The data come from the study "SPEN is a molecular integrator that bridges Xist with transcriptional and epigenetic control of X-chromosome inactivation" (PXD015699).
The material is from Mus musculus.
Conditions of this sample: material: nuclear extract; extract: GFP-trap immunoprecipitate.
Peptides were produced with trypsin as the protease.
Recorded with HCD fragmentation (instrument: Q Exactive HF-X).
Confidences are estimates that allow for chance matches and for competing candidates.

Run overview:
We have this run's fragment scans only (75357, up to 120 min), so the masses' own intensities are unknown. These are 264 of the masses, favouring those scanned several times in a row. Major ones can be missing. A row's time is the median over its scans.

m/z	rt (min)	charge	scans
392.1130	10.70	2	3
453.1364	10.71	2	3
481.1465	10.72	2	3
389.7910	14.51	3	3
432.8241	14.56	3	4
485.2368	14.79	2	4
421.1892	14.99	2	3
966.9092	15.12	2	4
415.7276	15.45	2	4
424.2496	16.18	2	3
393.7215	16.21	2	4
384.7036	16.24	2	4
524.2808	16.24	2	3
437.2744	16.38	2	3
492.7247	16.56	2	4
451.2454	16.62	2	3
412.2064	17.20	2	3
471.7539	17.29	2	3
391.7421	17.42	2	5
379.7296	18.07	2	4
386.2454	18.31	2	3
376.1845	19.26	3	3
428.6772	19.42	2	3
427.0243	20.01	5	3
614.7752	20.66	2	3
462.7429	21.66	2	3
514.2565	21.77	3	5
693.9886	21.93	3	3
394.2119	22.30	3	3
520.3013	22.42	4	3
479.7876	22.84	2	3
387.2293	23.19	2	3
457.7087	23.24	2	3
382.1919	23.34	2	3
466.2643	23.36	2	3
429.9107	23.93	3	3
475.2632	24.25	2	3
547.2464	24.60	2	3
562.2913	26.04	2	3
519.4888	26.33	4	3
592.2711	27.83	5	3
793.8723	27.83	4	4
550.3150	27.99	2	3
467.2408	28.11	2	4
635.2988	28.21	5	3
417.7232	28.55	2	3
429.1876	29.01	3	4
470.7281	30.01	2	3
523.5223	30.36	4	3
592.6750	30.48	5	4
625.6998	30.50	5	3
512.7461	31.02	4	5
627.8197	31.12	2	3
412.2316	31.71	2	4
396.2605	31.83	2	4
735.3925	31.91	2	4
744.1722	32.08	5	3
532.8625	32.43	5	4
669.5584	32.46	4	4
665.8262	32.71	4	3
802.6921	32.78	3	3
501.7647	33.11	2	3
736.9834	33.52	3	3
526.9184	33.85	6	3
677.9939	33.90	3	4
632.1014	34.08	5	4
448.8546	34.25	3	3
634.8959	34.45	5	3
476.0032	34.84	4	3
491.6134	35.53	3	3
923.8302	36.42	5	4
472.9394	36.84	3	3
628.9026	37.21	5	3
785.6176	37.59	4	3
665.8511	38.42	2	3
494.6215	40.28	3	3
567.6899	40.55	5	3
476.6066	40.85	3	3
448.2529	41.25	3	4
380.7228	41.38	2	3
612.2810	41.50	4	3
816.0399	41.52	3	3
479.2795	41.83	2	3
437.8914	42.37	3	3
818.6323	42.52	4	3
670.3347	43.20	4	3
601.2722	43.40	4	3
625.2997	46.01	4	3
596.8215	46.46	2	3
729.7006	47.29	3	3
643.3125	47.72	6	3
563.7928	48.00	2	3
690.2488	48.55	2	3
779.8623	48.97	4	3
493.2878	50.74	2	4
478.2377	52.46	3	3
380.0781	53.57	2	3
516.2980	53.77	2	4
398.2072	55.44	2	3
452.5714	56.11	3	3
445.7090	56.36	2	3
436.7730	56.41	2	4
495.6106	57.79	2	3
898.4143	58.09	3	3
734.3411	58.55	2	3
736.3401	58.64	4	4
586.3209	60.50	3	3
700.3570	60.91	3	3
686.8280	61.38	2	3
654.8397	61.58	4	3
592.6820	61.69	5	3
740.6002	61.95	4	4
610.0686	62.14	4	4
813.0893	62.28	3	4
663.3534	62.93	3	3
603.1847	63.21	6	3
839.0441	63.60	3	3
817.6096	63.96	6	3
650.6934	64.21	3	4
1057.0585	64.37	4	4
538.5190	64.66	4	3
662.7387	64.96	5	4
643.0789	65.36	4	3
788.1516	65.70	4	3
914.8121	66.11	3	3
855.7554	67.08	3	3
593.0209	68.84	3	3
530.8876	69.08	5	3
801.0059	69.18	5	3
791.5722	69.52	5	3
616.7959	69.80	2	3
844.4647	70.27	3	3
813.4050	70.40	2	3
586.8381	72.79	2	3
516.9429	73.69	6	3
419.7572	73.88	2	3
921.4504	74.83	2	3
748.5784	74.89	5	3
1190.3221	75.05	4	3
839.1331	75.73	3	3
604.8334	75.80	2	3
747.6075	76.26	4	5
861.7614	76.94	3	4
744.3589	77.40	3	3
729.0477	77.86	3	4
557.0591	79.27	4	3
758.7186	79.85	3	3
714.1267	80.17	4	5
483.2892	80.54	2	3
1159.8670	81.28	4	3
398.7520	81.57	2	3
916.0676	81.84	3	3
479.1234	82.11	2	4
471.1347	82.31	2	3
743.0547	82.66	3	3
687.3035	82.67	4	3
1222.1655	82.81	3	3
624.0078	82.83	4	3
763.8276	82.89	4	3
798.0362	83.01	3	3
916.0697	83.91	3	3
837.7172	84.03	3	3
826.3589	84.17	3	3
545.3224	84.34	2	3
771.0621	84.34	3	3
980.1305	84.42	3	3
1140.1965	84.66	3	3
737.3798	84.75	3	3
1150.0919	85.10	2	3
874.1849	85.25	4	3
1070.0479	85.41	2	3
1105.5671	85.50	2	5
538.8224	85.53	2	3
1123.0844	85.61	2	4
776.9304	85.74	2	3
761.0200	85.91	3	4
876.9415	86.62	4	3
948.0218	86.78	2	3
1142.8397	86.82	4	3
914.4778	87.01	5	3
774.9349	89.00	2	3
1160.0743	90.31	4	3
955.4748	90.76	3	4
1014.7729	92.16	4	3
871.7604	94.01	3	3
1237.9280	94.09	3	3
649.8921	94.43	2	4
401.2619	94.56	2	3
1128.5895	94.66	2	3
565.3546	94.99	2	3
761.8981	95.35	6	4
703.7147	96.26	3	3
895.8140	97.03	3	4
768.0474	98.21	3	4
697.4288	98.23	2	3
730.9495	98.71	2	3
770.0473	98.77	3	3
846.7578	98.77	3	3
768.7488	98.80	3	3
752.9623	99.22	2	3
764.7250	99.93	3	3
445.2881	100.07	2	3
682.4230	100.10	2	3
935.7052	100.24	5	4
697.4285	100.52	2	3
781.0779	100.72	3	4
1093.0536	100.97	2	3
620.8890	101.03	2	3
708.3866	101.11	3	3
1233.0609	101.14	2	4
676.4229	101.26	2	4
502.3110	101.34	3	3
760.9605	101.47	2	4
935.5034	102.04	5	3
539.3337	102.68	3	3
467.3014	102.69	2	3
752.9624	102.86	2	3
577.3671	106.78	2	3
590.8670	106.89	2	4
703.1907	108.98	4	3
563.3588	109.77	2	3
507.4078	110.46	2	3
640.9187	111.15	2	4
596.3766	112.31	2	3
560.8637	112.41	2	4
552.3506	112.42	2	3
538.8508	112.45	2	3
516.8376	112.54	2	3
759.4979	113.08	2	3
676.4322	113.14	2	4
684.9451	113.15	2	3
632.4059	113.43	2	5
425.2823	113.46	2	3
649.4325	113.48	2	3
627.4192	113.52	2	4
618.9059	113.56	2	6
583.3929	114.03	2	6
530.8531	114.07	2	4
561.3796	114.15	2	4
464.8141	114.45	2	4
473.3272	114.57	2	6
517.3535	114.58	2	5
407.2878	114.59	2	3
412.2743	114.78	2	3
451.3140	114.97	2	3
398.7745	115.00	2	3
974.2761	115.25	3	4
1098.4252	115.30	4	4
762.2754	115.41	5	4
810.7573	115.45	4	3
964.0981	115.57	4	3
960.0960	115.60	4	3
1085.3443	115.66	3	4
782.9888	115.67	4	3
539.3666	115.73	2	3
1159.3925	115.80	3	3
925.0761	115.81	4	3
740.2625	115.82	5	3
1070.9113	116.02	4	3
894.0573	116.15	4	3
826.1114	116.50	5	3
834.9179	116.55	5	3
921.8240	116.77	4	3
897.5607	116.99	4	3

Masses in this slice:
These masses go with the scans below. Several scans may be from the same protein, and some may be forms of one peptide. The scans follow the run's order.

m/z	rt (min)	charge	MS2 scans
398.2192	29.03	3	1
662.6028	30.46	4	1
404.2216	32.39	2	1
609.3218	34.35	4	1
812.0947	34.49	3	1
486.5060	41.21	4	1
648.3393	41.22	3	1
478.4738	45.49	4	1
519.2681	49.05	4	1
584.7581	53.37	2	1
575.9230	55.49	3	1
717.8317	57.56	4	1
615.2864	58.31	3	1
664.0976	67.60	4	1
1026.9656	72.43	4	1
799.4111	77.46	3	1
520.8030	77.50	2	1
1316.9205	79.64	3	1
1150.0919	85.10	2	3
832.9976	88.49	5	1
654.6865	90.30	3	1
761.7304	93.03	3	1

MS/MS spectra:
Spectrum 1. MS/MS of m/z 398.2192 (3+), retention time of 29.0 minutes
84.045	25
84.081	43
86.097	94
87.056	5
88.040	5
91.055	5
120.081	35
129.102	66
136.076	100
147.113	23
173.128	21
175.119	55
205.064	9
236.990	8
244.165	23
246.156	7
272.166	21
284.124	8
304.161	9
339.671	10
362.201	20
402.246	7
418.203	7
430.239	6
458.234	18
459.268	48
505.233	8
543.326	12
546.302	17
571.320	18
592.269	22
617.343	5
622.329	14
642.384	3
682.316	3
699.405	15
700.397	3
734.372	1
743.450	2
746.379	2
Peak labels: 175.119 [y1 +R]; 402.246 [y3 +NI]; 459.268 [y4 +G]; 622.329 [y5 +Y]; 546.302 [y9^2+]; 458.234 [b4]; 571.320 [b5 +L]; 430.239 [a4]; 543.326 [a5]; 84.045 [imm(E-H2O)]; 86.097 [imm(L/I)]; 87.056 [imm(N)]; 136.076 [imm(Y)]
Candidates:
#1 TARELYGNIR (confident, 99%)
Protein: E3 ubiquitin-protein ligase UHRF1 (Uhrf1, Q8VDF2)

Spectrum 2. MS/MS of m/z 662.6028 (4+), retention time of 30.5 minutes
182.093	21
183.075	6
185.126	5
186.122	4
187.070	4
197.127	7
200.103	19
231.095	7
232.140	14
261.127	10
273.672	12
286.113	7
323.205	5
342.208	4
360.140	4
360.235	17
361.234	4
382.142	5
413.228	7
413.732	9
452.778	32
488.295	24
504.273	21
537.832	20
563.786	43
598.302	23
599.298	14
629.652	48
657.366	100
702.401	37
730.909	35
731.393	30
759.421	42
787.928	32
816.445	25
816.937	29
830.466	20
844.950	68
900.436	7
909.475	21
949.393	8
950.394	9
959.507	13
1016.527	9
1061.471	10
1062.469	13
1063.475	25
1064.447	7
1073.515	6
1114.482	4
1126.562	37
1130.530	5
Peak labels: 232.140 [y2 +GR]; 452.778 [y8^2+]; 488.295 [y9^2+ +A]; 537.832 [y10^2+ +V]; 702.401 [y15^2+]; 730.909 [y16^2+ +G]; 759.421 [y17^2+ +G]; 787.928 [y18^2+ +G]; 816.445 [y19^2+ +G]; 844.950 [y20^2+ +G]; 909.475 [y21^2+ +E]; 830.466 [b8]; 959.507 [b9 +E]; 1016.527 [b10 +G]; 342.208 [b7-H2O^2+]; 187.070 [int EG]; 360.140 [int TEE]
Candidates:
#1 KVASTLTEEGGGGGGGGGTVAPPKPPRGR (fairly confident, 90%)
Protein: Zinc finger protein 384 (Zfp384, Q3U1E7)

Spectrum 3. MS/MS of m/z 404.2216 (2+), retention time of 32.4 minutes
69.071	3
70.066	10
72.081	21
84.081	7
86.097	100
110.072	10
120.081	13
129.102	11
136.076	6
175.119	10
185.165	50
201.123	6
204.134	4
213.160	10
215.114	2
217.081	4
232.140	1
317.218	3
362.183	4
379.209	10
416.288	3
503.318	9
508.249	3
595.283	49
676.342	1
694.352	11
Peak labels: 175.119 [y1 +R]; 379.209 [y3 +GF]; 508.249 [y4 +E]; 694.352 [y6 +SV]; 201.123 [b2 +LS]; 362.183 [y3-NH3]; 676.342 [y6-H2O]; 72.081 [imm(V)]; 86.097 [imm(L/I)]; 120.081 [imm(F)]
Candidates:
#1 LSVEGFR (fairly confident, 95%)
#2 LSVEFGR (doubtful, 5%)
The peaks leave doubt about the order of one residue pair.
Protein: Inositol hexakisphosphate kinase 3 (Ip6k3, Q8BWD2) (or a close relative)

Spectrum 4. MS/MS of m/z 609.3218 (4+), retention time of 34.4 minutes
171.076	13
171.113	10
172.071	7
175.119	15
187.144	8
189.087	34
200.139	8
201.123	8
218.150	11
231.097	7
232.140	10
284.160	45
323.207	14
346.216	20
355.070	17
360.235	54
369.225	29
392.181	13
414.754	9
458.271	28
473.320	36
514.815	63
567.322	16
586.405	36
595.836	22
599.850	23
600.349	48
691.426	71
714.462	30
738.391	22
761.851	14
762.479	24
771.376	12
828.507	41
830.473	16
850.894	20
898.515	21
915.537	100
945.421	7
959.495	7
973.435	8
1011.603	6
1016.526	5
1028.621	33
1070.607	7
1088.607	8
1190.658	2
Compared with scan 2, this peptide measures about 213.12 Da lighter. Shared peaks include scan 2's b9 and b10. Moved by the same mass, divided by the ion's charge: scan 2's y8^2+ to 346.216 (y6^2+ here), y15^2+ to 595.836 (y13^2+ here), y20^2+ to 738.391 (y18^2+ here).
Peak labels: 175.119 [y1 +R]; 369.225 [y3 +PP]; 691.426 [y6 +PPK]; 346.216 [y6^2+]; 567.322 [y12^2+]; 1190.658 [y13 +G]; 595.836 [y13^2+]; 738.391 [y18^2+]; 959.495 [b9]; 1016.526 [b10 +G]; 172.071 [int GGG]; 323.207 [int PPK]
Candidates:
#1 KVASTLTEEGGGGGGGGGTVAPPKPPR (fairly confident, 90%)
Protein: Zinc finger protein 384 (Zfp384, Q3U1E7)
Looks chimeric with: STLSNQLLGRK, charge 2, m/z 608.85; its peaks: 189.087 [b2]; 360.235 [y3]; 473.320 [y4]; 586.405 [y5]; 714.462 [y6]; 828.507 [y7]; 915.537 [y8]; 1028.621 [y9]

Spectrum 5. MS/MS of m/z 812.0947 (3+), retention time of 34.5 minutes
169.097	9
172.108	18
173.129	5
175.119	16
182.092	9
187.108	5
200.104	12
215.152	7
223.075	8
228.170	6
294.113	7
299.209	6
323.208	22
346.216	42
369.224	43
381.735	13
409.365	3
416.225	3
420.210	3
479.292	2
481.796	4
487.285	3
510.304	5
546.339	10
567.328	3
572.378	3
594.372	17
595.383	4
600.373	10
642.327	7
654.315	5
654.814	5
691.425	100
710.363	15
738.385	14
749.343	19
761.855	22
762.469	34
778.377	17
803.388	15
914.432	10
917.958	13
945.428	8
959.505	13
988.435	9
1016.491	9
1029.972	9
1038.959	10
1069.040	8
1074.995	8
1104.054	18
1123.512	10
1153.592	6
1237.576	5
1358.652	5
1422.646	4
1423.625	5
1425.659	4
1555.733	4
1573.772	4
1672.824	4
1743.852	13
Same neutral mass as scan 4, at another charge and at about the same time. Shared peaks include scan 4's b9, y1, y3, y6, y6^2+, y12^2+ and y18^2+.
Peak labels: 175.119 [y1 +R]; 369.224 [y3 +PP]; 594.372 [y5 +PK]; 691.425 [y6 +P]; 346.216 [y6^2+]; 762.469 [y7 +A]; 381.735 [y7^2+]; 481.796 [y9^2+ +TV]; 510.304 [y10^2+ +G]; 567.328 [y12^2+ +GG]; 738.385 [y18^2+]; 917.958 [y21^2+ +TEE]; 1104.054 [y25^2+]; 1153.592 [y26^2+ +V]; 228.170 [b2 +KV]; 299.209 [b3 +A]; 487.285 [b5 +ST]; 600.373 [b6 +L]; 959.505 [b9 +TEE]; 1358.652 [b16]; 1672.824 [b20]; 1743.852 [b21 +A]; 1555.733 [b19-H2O]; 778.377 [b19-H2O^2+]; 572.378 [a6]; 169.097 [int AP]; 323.208 [int PPK]
Candidates:
#1 KVASTLTEEGGGGGGGGGTVAPPKPPR (confident, 99%)
Protein: Zinc finger protein 384 (Zfp384, Q3U1E7)

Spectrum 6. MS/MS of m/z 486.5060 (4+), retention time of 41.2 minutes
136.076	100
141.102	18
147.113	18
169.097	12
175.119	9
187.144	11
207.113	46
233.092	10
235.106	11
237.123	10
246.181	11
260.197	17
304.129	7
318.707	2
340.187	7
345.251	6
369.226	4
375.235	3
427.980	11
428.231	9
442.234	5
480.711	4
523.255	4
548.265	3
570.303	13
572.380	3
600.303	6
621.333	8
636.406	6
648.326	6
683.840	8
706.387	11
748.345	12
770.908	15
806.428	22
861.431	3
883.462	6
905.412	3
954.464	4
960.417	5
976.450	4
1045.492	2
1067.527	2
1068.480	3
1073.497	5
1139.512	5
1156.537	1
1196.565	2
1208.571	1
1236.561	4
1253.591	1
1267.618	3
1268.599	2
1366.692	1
Peak labels: 147.113 [y1 +K]; 246.181 [y2 +V]; 345.251 [y3 +V]; 636.406 [y5 +YK]; 318.707 [y5^2+]; 706.387 [y12^2+]; 770.908 [y13^2+ +E]; 806.428 [y14^2+ +A]; 570.303 [y15^3+ +P]; 427.980 [y15^4+]; 235.106 [b2 +YA]; 207.113 [a2]; 141.102 [int AP-CO]; 169.097 [int AP]; 136.076 [imm(Y)]; 428.231 [y15^4+ iso1]
Candidates:
#1 YAPAEGNRYDGIYKVVK (confident, 99%)
Protein: E3 ubiquitin-protein ligase UHRF1 (Uhrf1, Q8VDF2)

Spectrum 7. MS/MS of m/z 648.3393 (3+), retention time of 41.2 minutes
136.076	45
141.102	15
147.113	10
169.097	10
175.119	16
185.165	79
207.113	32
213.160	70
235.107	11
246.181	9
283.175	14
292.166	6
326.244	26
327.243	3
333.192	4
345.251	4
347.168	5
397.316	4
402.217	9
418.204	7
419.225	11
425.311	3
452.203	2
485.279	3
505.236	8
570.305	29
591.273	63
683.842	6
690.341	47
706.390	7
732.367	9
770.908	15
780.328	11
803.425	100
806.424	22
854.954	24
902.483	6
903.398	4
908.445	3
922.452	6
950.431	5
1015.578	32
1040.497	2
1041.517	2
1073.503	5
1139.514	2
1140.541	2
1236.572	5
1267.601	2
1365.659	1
The same neutral mass as scan 6, in a different charge state and at about the same time. The peaks in common include scan 6's b2, y1, y2, y3, y12^2+, y13^2+, y14^2+ and y15^3+.
Peak labels: 147.113 [y1 +K]; 246.181 [y2 +V]; 345.251 [y3 +V]; 706.390 [y12^2+]; 770.908 [y13^2+ +E]; 806.424 [y14^2+ +A]; 854.954 [y15^2+ +P]; 570.305 [y15^3+]; 235.107 [b2 +YA]; 207.113 [a2]; 136.076 [imm(Y)]
Candidates:
#1 YAPAEGNRYDGIYKVVK (fairly confident, 90%)
Protein: E3 ubiquitin-protein ligase UHRF1 (Uhrf1, Q8VDF2)

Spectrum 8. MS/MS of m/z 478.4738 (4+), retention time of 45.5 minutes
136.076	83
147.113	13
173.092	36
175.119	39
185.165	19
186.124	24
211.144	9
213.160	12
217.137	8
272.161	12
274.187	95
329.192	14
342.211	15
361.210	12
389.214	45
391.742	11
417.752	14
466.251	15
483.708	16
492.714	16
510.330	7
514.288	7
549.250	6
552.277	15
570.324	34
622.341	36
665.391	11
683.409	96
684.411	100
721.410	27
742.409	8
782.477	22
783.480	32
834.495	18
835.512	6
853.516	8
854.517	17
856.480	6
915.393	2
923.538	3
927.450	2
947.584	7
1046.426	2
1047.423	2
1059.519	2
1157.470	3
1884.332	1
Peak labels: 175.119 [y1 +R]; 274.187 [y2 +V]; 389.214 [y3 +D]; 552.277 [y4 +Y]; 927.450 [y7 +LFD]; 186.124 [b2 +GK]; 492.714 [b9^2+]; 549.250 [b10^2+ +L]; 483.708 [b9-H2O^2+]; 136.076 [imm(Y)]
Candidates:
#1 GKQMEDGHTLFDYDVR (fairly confident, 90%)
Protein: E3 ubiquitin-protein ligase UHRF1 (Uhrf1, Q8VDF2)
Looks chimeric with: AGNNMLLVGVHGPR, charge 3, m/z 478.93; its peaks: 329.192 [y3]; 466.251 [y4]; 622.341 [y6]; 721.410 [y7]; 834.495 [y8]

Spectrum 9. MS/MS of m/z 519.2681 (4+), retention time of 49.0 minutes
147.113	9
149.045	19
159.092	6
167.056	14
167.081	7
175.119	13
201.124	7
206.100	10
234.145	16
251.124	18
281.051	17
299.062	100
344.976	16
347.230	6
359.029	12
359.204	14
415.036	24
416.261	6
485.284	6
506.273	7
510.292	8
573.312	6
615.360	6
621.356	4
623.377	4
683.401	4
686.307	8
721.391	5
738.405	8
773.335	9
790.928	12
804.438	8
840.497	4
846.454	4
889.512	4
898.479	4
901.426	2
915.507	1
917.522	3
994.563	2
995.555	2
Peak labels: 147.113 [y1 +K]; 234.145 [y2 +S]; 347.230 [y3 +L]; 510.292 [y4 +Y]; 623.377 [y5 +I]; 738.405 [y6 +D]; 994.563 [y8 +QK]; 790.928 [y13^2+]; 898.479 [y15^2+ +SQ]; 846.454 [y14-NH3^2+]; 251.124 [a2]
Candidates:
#1 MFSQSELEKQKDIYLSK (confident, 99%)
Protein: S100P-binding protein (S100pbp, Q9D5K4)

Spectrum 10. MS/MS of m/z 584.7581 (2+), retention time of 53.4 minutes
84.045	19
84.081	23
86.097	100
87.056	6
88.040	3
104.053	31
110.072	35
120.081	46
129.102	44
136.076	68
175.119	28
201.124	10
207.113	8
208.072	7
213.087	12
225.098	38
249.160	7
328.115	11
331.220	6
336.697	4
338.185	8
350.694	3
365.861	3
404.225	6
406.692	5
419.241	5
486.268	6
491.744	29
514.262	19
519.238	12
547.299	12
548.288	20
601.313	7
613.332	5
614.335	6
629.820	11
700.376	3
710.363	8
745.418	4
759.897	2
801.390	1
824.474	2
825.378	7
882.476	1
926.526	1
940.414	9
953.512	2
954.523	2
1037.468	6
Peak labels: 419.241 [y3 +PRF]; 547.299 [y5 +GA]; 710.363 [y6 +Y]; 940.414 [y8 +DD]; 1037.468 [y9 +P]; 519.238 [y9^2+]; 328.115 [int PDD]; 88.040 [imm(D)]; 104.053 [imm(M)]; 120.081 [imm(F)]; 136.076 [imm(Y)]
Candidates:
#1 MPDDYGAPRF (confident, 99%)
Protein: rRNA-processing protein FCF1 homolog (Fcf1, Q9CTH6)

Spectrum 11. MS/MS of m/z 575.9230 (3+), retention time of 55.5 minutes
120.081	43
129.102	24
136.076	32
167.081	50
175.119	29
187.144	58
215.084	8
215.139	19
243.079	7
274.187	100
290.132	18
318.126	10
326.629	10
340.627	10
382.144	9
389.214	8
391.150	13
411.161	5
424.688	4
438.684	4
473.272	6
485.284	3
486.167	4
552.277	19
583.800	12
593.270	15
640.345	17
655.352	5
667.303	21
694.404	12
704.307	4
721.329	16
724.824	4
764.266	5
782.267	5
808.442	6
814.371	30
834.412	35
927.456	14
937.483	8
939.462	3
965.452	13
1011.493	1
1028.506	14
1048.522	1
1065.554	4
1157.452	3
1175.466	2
Compared with scan 8, this peptide measures about 185.12 Da lighter. Recurring here: that scan's y1, y2, y3, y4 and y7.
Peak labels: 175.119 [y1 +R]; 274.187 [y2 +V]; 389.214 [y3 +D]; 552.277 [y4 +Y]; 667.303 [y5 +D]; 814.371 [y6 +F]; 927.456 [y7 +L]; 1028.506 [y8 +T]; 724.824 [y12-H2O^2+]; 243.079 [b2-NH3]; 486.167 [b4-H2O]; 340.627 [b6-H2O^2+]; 391.150 [b7-H2O^2+]; 1157.452 [b10-NH3]; 187.144 [int TL-CO]; 215.139 [int TL]; 411.161 [int DGHT]; 120.081 [imm(F)]; 136.076 [imm(Y)]
Candidates:
#1 QMEDGHTLFDYDVR (confident, 99%)
Protein: E3 ubiquitin-protein ligase UHRF1 (Uhrf1, Q8VDF2)

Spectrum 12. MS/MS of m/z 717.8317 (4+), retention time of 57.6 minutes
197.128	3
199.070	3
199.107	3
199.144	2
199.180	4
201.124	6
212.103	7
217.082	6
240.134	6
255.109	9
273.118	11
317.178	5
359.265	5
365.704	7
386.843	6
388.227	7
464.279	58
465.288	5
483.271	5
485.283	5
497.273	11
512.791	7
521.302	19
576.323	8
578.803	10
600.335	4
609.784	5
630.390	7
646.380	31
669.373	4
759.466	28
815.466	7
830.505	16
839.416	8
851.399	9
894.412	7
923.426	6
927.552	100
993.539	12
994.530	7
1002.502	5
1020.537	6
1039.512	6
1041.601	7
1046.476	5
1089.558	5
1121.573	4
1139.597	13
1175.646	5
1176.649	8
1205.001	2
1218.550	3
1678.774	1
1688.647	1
Peak labels: 359.265 [y3 +IVK]; 630.390 [y6 +GVD]; 993.539 [y9 +PEH]; 497.273 [y9^2+]; 578.803 [y10^2+ +Y]; 839.416 [y14^2+]
Candidates:
#1 TSEDDIMYHVKYDDYPEHGVDIVK (tentative, 60%)
Protein: E3 ubiquitin-protein ligase UHRF1 (Uhrf1, Q8VDF2), if the peptide is right

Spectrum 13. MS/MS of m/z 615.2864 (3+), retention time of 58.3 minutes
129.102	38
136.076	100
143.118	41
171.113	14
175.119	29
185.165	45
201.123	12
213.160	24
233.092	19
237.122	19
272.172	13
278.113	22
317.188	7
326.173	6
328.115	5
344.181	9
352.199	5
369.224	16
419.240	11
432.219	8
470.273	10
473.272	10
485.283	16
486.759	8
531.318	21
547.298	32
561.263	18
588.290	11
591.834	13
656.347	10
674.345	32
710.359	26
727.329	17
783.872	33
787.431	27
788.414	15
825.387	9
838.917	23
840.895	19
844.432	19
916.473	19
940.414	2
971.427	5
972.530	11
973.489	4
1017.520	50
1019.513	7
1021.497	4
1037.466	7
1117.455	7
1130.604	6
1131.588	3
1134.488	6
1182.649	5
Compared with scan 10, this peptide measures about 675.34 Da heavier. The peaks in common include scan 10's y3, y5, y6, y8 and y9.
Peak labels: 419.240 [y3 +PRF]; 547.298 [y5 +GA]; 710.359 [y6 +Y]; 825.387 [y7 +D]; 940.414 [y8 +D]; 1037.466 [y9 +P]; 727.329 [y12^2+ +ERM]; 783.872 [y13^2+ +I]; 840.895 [y14^2+ +N]; 278.113 [b2 +YN]; 1134.488 [b9]; 1117.455 [b9-NH3]; 328.115 [int PDD]; 136.076 [imm(Y)]
Candidates:
#1 YNIERMPDDYGAPRF (confident, 99%)
Protein: rRNA-processing protein FCF1 homolog (Fcf1, Q9CTH6)
Looks chimeric with: VLTELLEQER, charge 2, m/z 615.34; its peaks: 175.119 [y1]; 213.160 [b2]; 432.219 [y3]; 561.263 [y4]; 674.345 [y5]; 787.431 [y6]; 916.473 [y7]; 1017.520 [y8]; 1130.604 [y9]

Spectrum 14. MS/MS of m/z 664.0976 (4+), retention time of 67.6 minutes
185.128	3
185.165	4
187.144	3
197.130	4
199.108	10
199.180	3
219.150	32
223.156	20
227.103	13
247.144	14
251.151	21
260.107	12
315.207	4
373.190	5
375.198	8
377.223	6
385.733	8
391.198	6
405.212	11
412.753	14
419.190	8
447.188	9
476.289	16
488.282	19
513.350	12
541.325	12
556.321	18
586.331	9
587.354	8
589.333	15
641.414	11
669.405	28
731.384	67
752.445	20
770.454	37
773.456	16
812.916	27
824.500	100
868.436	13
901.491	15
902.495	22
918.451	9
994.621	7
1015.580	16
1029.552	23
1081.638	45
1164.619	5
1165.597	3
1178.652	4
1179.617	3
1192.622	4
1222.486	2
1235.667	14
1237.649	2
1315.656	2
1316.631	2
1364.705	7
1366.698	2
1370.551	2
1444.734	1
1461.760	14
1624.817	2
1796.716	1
Peak labels: 589.333 [y5]; 773.456 [y7 +AL]; 902.495 [y8 +E]; 1015.580 [y9 +L]; 1178.652 [y10 +Y]; 1235.667 [y11 +G]; 1364.705 [y12 +E]; 1461.760 [y13 +P]; 731.384 [y13^2+]; 1624.817 [y14 +Y]; 812.916 [y14^2+]; 556.321 [b5]; 669.405 [b6 +L]; 770.454 [b7 +T]; 385.733 [b7^2+]; 901.491 [b8 +M]; 1029.552 [b9 +Q]; 1192.622 [b10 +Y]; 1444.734 [y13-NH3]; 868.436 [y15-NH3^2+]; 752.445 [b7-H2O]; 641.414 [a6]; 1164.619 [a10]; 185.128 [int AL]; 199.108 [int PE-CO]; 227.103 [int PE]; 260.107 [int MQ]; 447.188 [int YPEG]
Candidates:
#1 TRQLGLTMQYPEGYLEALANKEK (confident, 99%)
Protein: E3 ubiquitin-protein ligase UHRF1 (Uhrf1, Q8VDF2)

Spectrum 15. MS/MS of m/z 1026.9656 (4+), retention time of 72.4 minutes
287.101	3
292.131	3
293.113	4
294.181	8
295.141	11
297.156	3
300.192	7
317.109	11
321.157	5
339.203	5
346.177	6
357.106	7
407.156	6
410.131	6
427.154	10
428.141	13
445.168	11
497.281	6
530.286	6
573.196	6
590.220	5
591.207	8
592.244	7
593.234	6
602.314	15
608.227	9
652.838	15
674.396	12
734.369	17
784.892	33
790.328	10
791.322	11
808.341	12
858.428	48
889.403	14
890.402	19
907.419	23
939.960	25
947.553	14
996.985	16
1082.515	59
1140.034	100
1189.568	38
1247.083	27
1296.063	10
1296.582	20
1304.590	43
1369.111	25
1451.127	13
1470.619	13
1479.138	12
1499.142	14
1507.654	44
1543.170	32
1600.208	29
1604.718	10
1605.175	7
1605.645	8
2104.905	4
Peak labels: 674.396 [y6]; 530.286 [y10^2+]; 602.314 [y12^2+ +GS]; 652.838 [y13^2+ +T]; 734.369 [y14^2+ +Y]; 784.892 [y15^2+ +T]; 858.428 [y16^2+ +F]; 939.960 [y17^2+ +Y]; 996.985 [y18^2+ +N]; 1082.515 [y20^2+ +NG]; 1140.034 [y21^2+ +D]; 1189.568 [y22^2+ +V]; 1247.083 [y23^2+ +D]; 1304.590 [y24^2+ +D]; 1369.111 [y25^2+ +E]; 1479.138 [y27^2+ +GY]; 1507.654 [y28^2+ +G]; 1543.170 [y29^2+ +A]; 317.109 [b3 +SND]; 445.168 [b5 +GA]; 608.227 [b6 +Y]; 808.341 [b8 +SL]; 907.419 [b9 +V]; 1296.063 [y24-NH3^2+]; 1499.142 [y28-NH3^2+]; 357.106 [b4-NH3]; 427.154 [b5-H2O]; 428.141 [b5-NH3]; 590.220 [b6-H2O]; 591.207 [b6-NH3]; 790.328 [b8-H2O]; 791.322 [b8-NH3]; 889.403 [b9-H2O]; 287.101 [int NDG]; 292.131 [int GAY]; 293.113 [int YE]; 300.192 [int SLV]; 407.156 [int DGAY]
Candidates:
#1 SNDGAYSLVLAGGYEDDVDNGNYFTYTGSGGRDLSGNKR (confident, 99%)
Protein: E3 ubiquitin-protein ligase UHRF1 (Uhrf1, Q8VDF2)

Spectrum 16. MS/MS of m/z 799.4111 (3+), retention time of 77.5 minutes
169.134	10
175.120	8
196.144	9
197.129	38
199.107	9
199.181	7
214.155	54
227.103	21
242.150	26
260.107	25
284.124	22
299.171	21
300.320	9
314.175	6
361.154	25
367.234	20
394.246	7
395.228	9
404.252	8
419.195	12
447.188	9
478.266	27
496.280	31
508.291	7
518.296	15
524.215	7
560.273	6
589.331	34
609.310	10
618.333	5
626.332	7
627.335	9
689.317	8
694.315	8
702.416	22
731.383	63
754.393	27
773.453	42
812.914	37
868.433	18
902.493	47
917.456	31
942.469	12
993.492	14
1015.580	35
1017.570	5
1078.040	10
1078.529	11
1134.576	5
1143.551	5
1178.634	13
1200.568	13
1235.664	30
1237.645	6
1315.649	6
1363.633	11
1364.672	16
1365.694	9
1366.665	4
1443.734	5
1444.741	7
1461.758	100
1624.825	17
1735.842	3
Against scan 14, the neutral mass is about 257.15 Da lighter. Recurring here: scan 14's y8, y9, y10, y11, y13, y13^2+, y14 and y14^2+. Shifted by that mass: scan 14's b5 to 299.171 (b3 here).
Peak labels: 404.252 [y3 +KEK]; 518.296 [y4 +N]; 589.331 [y5 +A]; 702.416 [y6 +L]; 773.453 [y7 +A]; 902.493 [y8 +E]; 1015.580 [y9 +L]; 508.291 [y9^2+]; 1178.634 [y10 +Y]; 1235.664 [y11 +G]; 618.333 [y11^2+]; 1461.758 [y13 +PE]; 731.383 [y13^2+]; 1624.825 [y14 +Y]; 812.914 [y14^2+]; 942.469 [y16^2+ +MQ]; 1078.040 [y19^2+ +GLT]; 1134.576 [y20^2+ +L]; 242.150 [b2 +QL]; 299.171 [b3 +G]; 1443.734 [y13-H2O]; 1444.741 [y13-NH3]; 1735.842 [y15-NH3]; 868.433 [y15-NH3^2+]; 394.246 [b4-H2O]; 395.228 [b4-NH3]; 496.280 [b5-NH3]; 626.332 [b6-H2O]; 754.393 [b7-H2O]; 917.456 [b8-H2O]; 1143.551 [b10-H2O]; 1200.568 [b11-H2O]; 1363.633 [b12-H2O]; 214.155 [a2]; 199.107 [int PE-CO]; 227.103 [int PE]; 260.107 [int MQ]; 284.124 [int PEG]; 361.154 [int TMQ]; 447.188 [int YPEG]; 524.215 [int TMQY]; 560.273 [int PEGYL]; 689.317 [int PEGYLE]
Candidates:
#1 QLGLTMQYPEGYLEALANKEK (confident, 99%)
Protein: E3 ubiquitin-protein ligase UHRF1 (Uhrf1, Q8VDF2)

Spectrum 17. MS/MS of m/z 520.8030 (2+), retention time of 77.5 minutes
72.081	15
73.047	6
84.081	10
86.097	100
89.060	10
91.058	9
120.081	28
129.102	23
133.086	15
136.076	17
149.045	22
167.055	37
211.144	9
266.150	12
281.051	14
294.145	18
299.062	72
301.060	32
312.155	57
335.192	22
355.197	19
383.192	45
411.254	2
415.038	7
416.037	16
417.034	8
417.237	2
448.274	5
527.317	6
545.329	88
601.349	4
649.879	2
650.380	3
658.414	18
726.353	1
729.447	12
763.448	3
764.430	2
Peak labels: 335.192 [y3 +STK]; 448.274 [y4 +L]; 545.329 [y5 +P]; 658.414 [y6 +L]; 729.447 [y7 +A]; 312.155 [b3 +(pyro)-QSL]; 383.192 [b4 +A]; 129.102 [y1-H2O]; 527.317 [y5-H2O]; 294.145 [b3-H2O]; 355.197 [a4]; 211.144 [int LP]; 84.081 [imm(K-NH3)]; 86.097 [imm(L/I)]
Candidates:
#1 (pyro)-QSLALPLSTK (confident, 99%)
Protein: E3 ubiquitin-protein ligase UHRF1 (Uhrf1, Q8VDF2)

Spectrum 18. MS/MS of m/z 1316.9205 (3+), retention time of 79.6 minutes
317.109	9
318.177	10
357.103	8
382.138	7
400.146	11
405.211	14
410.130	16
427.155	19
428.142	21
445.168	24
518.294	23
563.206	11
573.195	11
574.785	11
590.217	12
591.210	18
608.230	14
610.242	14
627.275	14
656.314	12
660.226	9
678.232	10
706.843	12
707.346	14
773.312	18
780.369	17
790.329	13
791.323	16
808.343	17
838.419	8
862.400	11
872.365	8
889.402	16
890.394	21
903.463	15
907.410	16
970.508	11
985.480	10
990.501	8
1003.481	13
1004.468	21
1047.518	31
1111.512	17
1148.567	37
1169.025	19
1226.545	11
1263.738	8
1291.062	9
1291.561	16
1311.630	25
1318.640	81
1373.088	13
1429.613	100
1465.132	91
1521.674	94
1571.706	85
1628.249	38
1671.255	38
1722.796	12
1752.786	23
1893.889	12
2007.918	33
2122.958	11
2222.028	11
Against scan 15, the neutral mass is about 156.09 Da lighter. Recurring here: that scan's b3, b5, b6, b8 and b9. Shifted by that mass, divided by the ion's charge: that scan's y6 to 518.294 (y5 here), y13^2+ to 574.785 (y12^2+ here), y14^2+ to 656.314 (y13^2+ here), y15^2+ to 706.843 (y14^2+ here), y16^2+ to 780.369 (y15^2+ here).
Peak labels: 318.177 [y3 +GNK]; 405.211 [y4 +S]; 518.294 [y5 +L]; 903.463 [y9]; 990.501 [y10 +S]; 1047.518 [y11 +G]; 574.785 [y12^2+ +T]; 1311.630 [y13 +Y]; 656.314 [y13^2+]; 706.843 [y14^2+ +T]; 780.369 [y15^2+ +F]; 1722.796 [y16 +Y]; 1893.889 [y18 +GN]; 2007.918 [y19 +N]; 1004.468 [y19^2+]; 2122.958 [y20 +D]; 2222.028 [y21 +V]; 1111.512 [y21^2+]; 1169.025 [y22^2+ +D]; 1226.545 [y23^2+ +D]; 1291.062 [y24^2+ +E]; 1429.613 [y27^2+ +GGY]; 1465.132 [y28^2+ +A]; 1521.674 [y29^2+ +L]; 1671.255 [y32^2+ +SLV]; 1752.786 [y33^2+ +Y]; 317.109 [b3 +SND]; 445.168 [b5 +GA]; 608.230 [b6 +Y]; 808.343 [b8 +SL]; 907.410 [b9 +V]; 1148.567 [b12 +LAG]; 357.103 [b4-NH3]; 427.155 [b5-H2O]; 428.142 [b5-NH3]; 590.217 [b6-H2O]; 591.210 [b6-NH3]; 678.232 [b7-NH3]; 790.329 [b8-H2O]; 791.323 [b8-NH3]; 889.402 [b9-H2O]; 890.394 [b9-NH3]; 1003.481 [b10-NH3]; 707.346 [y14^2+ iso1]; 1291.561 [y24^2+ iso1]
Candidates:
#1 SNDGAYSLVLAGGYEDDVDNGNYFTYTGSGGRDLSGNK (confident, 99%)
Protein: E3 ubiquitin-protein ligase UHRF1 (Uhrf1, Q8VDF2)

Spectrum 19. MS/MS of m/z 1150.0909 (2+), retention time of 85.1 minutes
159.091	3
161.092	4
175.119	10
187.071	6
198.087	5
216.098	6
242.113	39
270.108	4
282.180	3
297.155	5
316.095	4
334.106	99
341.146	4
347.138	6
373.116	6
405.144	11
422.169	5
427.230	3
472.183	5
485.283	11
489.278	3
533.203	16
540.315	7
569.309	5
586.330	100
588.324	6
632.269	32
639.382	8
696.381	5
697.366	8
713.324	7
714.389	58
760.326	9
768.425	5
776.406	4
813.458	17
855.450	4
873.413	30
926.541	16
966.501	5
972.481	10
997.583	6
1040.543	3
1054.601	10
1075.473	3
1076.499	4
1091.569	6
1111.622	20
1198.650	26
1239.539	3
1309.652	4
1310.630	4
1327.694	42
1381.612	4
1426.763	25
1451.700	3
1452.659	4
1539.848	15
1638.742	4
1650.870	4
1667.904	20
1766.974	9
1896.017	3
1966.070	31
Peak labels: 175.119 [y1 +R]; 1426.763 [y12]; 1539.848 [y13 +L]; 1667.904 [y14 +Q]; 632.269 [b5]; 760.326 [b6 +Q]; 873.413 [b7 +L]; 1650.870 [y14-NH3]; 373.116 [b3-H2O]; 216.098 [a2]
Candidates:
#1 DQM(ox)IQQLQ(deam)PRADLLQDITR (doubtful, 20%)
#2 DQM(ox)IQQLQPRADLLQ(deam)DITR (doubtful, 15%)
Localization is not certain.
Protein: Vimentin-type intermediate filament-associated coiled-coil protein (Vmac, Q8BP01), if the peptide is right

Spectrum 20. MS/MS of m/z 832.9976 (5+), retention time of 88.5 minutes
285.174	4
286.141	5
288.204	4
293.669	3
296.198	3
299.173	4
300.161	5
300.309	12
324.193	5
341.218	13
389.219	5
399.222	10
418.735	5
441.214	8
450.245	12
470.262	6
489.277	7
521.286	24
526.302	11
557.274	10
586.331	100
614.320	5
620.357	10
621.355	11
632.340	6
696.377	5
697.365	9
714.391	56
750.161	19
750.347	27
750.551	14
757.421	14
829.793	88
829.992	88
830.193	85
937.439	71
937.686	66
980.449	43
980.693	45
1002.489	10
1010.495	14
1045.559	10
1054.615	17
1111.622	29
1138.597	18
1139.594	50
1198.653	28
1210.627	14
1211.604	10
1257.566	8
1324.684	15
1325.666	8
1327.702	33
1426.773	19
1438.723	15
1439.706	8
Peak labels: none
Candidates: not identified

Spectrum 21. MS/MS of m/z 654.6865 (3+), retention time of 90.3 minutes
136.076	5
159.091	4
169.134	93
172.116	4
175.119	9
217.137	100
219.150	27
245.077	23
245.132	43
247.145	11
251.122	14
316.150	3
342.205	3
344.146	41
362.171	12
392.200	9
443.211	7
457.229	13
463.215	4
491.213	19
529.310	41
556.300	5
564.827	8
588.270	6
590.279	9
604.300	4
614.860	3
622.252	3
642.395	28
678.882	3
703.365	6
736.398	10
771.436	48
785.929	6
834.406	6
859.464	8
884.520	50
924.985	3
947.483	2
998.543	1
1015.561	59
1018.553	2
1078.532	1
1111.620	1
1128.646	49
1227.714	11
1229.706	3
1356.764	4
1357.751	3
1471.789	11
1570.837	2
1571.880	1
Peak labels: 175.119 [y1 +R]; 529.310 [y4 +PKE]; 642.395 [y5 +L]; 771.436 [y6 +E]; 884.520 [y7 +I]; 1015.561 [y8 +M]; 1128.646 [y9 +L]; 564.827 [y9^2+]; 1227.714 [y10 +V]; 1356.764 [y11 +E]; 678.882 [y11^2+]; 1471.789 [y12 +D]; 736.398 [y12^2+]; 785.929 [y13^2+ +V]; 859.464 [y14^2+ +F]; 924.985 [y15^2+ +M]; 245.132 [b2 +IM]; 392.200 [b3 +F]; 834.406 [b7]; 947.483 [b8 +L]; 1078.532 [b9 +M]; 998.543 [y8-NH3]; 1111.620 [y9-NH3]; 217.137 [a2]; 219.150 [int FV-CO]; 245.077 [int DE]; 247.145 [int FV]; 342.205 [int EVL]; 344.146 [int VDE]; 362.171 [int FVD]; 443.211 [int VDEV]; 457.229 [int DEVL]; 491.213 [int FVDE]
Candidates:
#1 IMFVDEVLMIELPKER (confident, 99%)
Protein: E3 ubiquitin-protein ligase UHRF1 (Uhrf1, Q8VDF2)

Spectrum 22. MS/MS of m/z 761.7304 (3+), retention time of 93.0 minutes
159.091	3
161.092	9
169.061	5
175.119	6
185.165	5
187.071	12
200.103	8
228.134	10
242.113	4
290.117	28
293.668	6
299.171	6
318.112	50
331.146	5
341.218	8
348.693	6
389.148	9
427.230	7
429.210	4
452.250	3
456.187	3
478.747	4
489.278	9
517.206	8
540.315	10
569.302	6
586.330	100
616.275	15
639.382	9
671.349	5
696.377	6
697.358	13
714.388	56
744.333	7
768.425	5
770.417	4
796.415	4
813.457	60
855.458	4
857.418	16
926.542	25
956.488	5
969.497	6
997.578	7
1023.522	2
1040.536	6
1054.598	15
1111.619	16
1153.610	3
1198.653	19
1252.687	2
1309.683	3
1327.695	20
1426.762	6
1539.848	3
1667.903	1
Peak labels: 175.119 [y1 +R]; 1426.762 [y12]; 1539.848 [y13 +L]; 1667.903 [y14 +Q]; 616.275 [b5]; 744.333 [b6 +Q]; 857.418 [b7 +L]
Candidates:
#1 DQMIQQLQPRADLLQ(deam)DITR (doubtful, 15%)
#2 DQMIQQLQ(deam)PRADLLQDITR (doubtful, 10%)
#3 DQMIQQLQPRADLLQDITR(cit) (doubtful, 5%)
Localization is not certain.
Protein: Vimentin-type intermediate filament-associated coiled-coil protein (Vmac, Q8BP01), if the peptide is right

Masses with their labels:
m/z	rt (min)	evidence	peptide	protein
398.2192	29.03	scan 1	TARELYGNIR	Uhrf1
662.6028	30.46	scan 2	KVASTLTEEGGGGGGGGGTVAPPKPPRGR	Zfp384
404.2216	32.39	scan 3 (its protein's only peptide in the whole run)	LSVEGFR	Ip6k3 (or a close relative) (rests on one peptide)
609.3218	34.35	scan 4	KVASTLTEEGGGGGGGGGTVAPPKPPR	Zfp384
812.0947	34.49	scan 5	KVASTLTEEGGGGGGGGGTVAPPKPPR	Zfp384
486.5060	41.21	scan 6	YAPAEGNRYDGIYKVVK	Uhrf1
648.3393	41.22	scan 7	YAPAEGNRYDGIYKVVK	Uhrf1
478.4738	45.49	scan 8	GKQMEDGHTLFDYDVR	Uhrf1
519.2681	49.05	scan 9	MFSQSELEKQKDIYLSK	S100pbp
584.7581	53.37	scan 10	MPDDYGAPRF	Fcf1
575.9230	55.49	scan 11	QMEDGHTLFDYDVR	Uhrf1
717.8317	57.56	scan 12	TSEDDIMYHVKYDDYPEHGVDIVK (uncertain)	Uhrf1, if the peptide is right
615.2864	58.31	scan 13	YNIERMPDDYGAPRF	Fcf1
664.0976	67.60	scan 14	TRQLGLTMQYPEGYLEALANKEK	Uhrf1
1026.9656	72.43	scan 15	SNDGAYSLVLAGGYEDDVDNGNYFTYTGSGGRDLSGNKR	Uhrf1
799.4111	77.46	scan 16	QLGLTMQYPEGYLEALANKEK	Uhrf1
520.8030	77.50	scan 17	(pyro)-QSLALPLSTK	Uhrf1
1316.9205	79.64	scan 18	SNDGAYSLVLAGGYEDDVDNGNYFTYTGSGGRDLSGNK	Uhrf1
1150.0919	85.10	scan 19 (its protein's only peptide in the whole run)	DQM(ox)IQQLQ(deam)PRADLLQDITR (only a guess)	Vmac, if the peptide is right (rests on one peptide)
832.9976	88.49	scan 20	unknown	-
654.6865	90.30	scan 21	IMFVDEVLMIELPKER	Uhrf1
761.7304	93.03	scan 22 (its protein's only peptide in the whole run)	DQMIQQLQPRADLLQ(deam)DITR (only a guess)	Vmac, if the peptide is right (rests on one peptide)

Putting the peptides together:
- Scans 1, 6, 7, 8, 11, 14, 15, 16, 17, 18 and 21: 10 peptides of E3 ubiquitin-protein ligase UHRF1 (Uhrf1, Q8VDF2). These scans cover residues 49-64, 75-84, 247-256, 268-283, 458-496, 551-567 and 602-624 of its 782 residues. Scan 12 may belong here too.
- Scans 2, 4 and 5: 2 peptides of Zinc finger protein 384 (Zfp384, Q3U1E7). These scans cover residues 276-304 of its 667 residues.
- Scans 10 and 13: 2 peptides of rRNA-processing protein FCF1 homolog (Fcf1, Q9CTH6). These scans cover residues 184-198 of its 198 residues.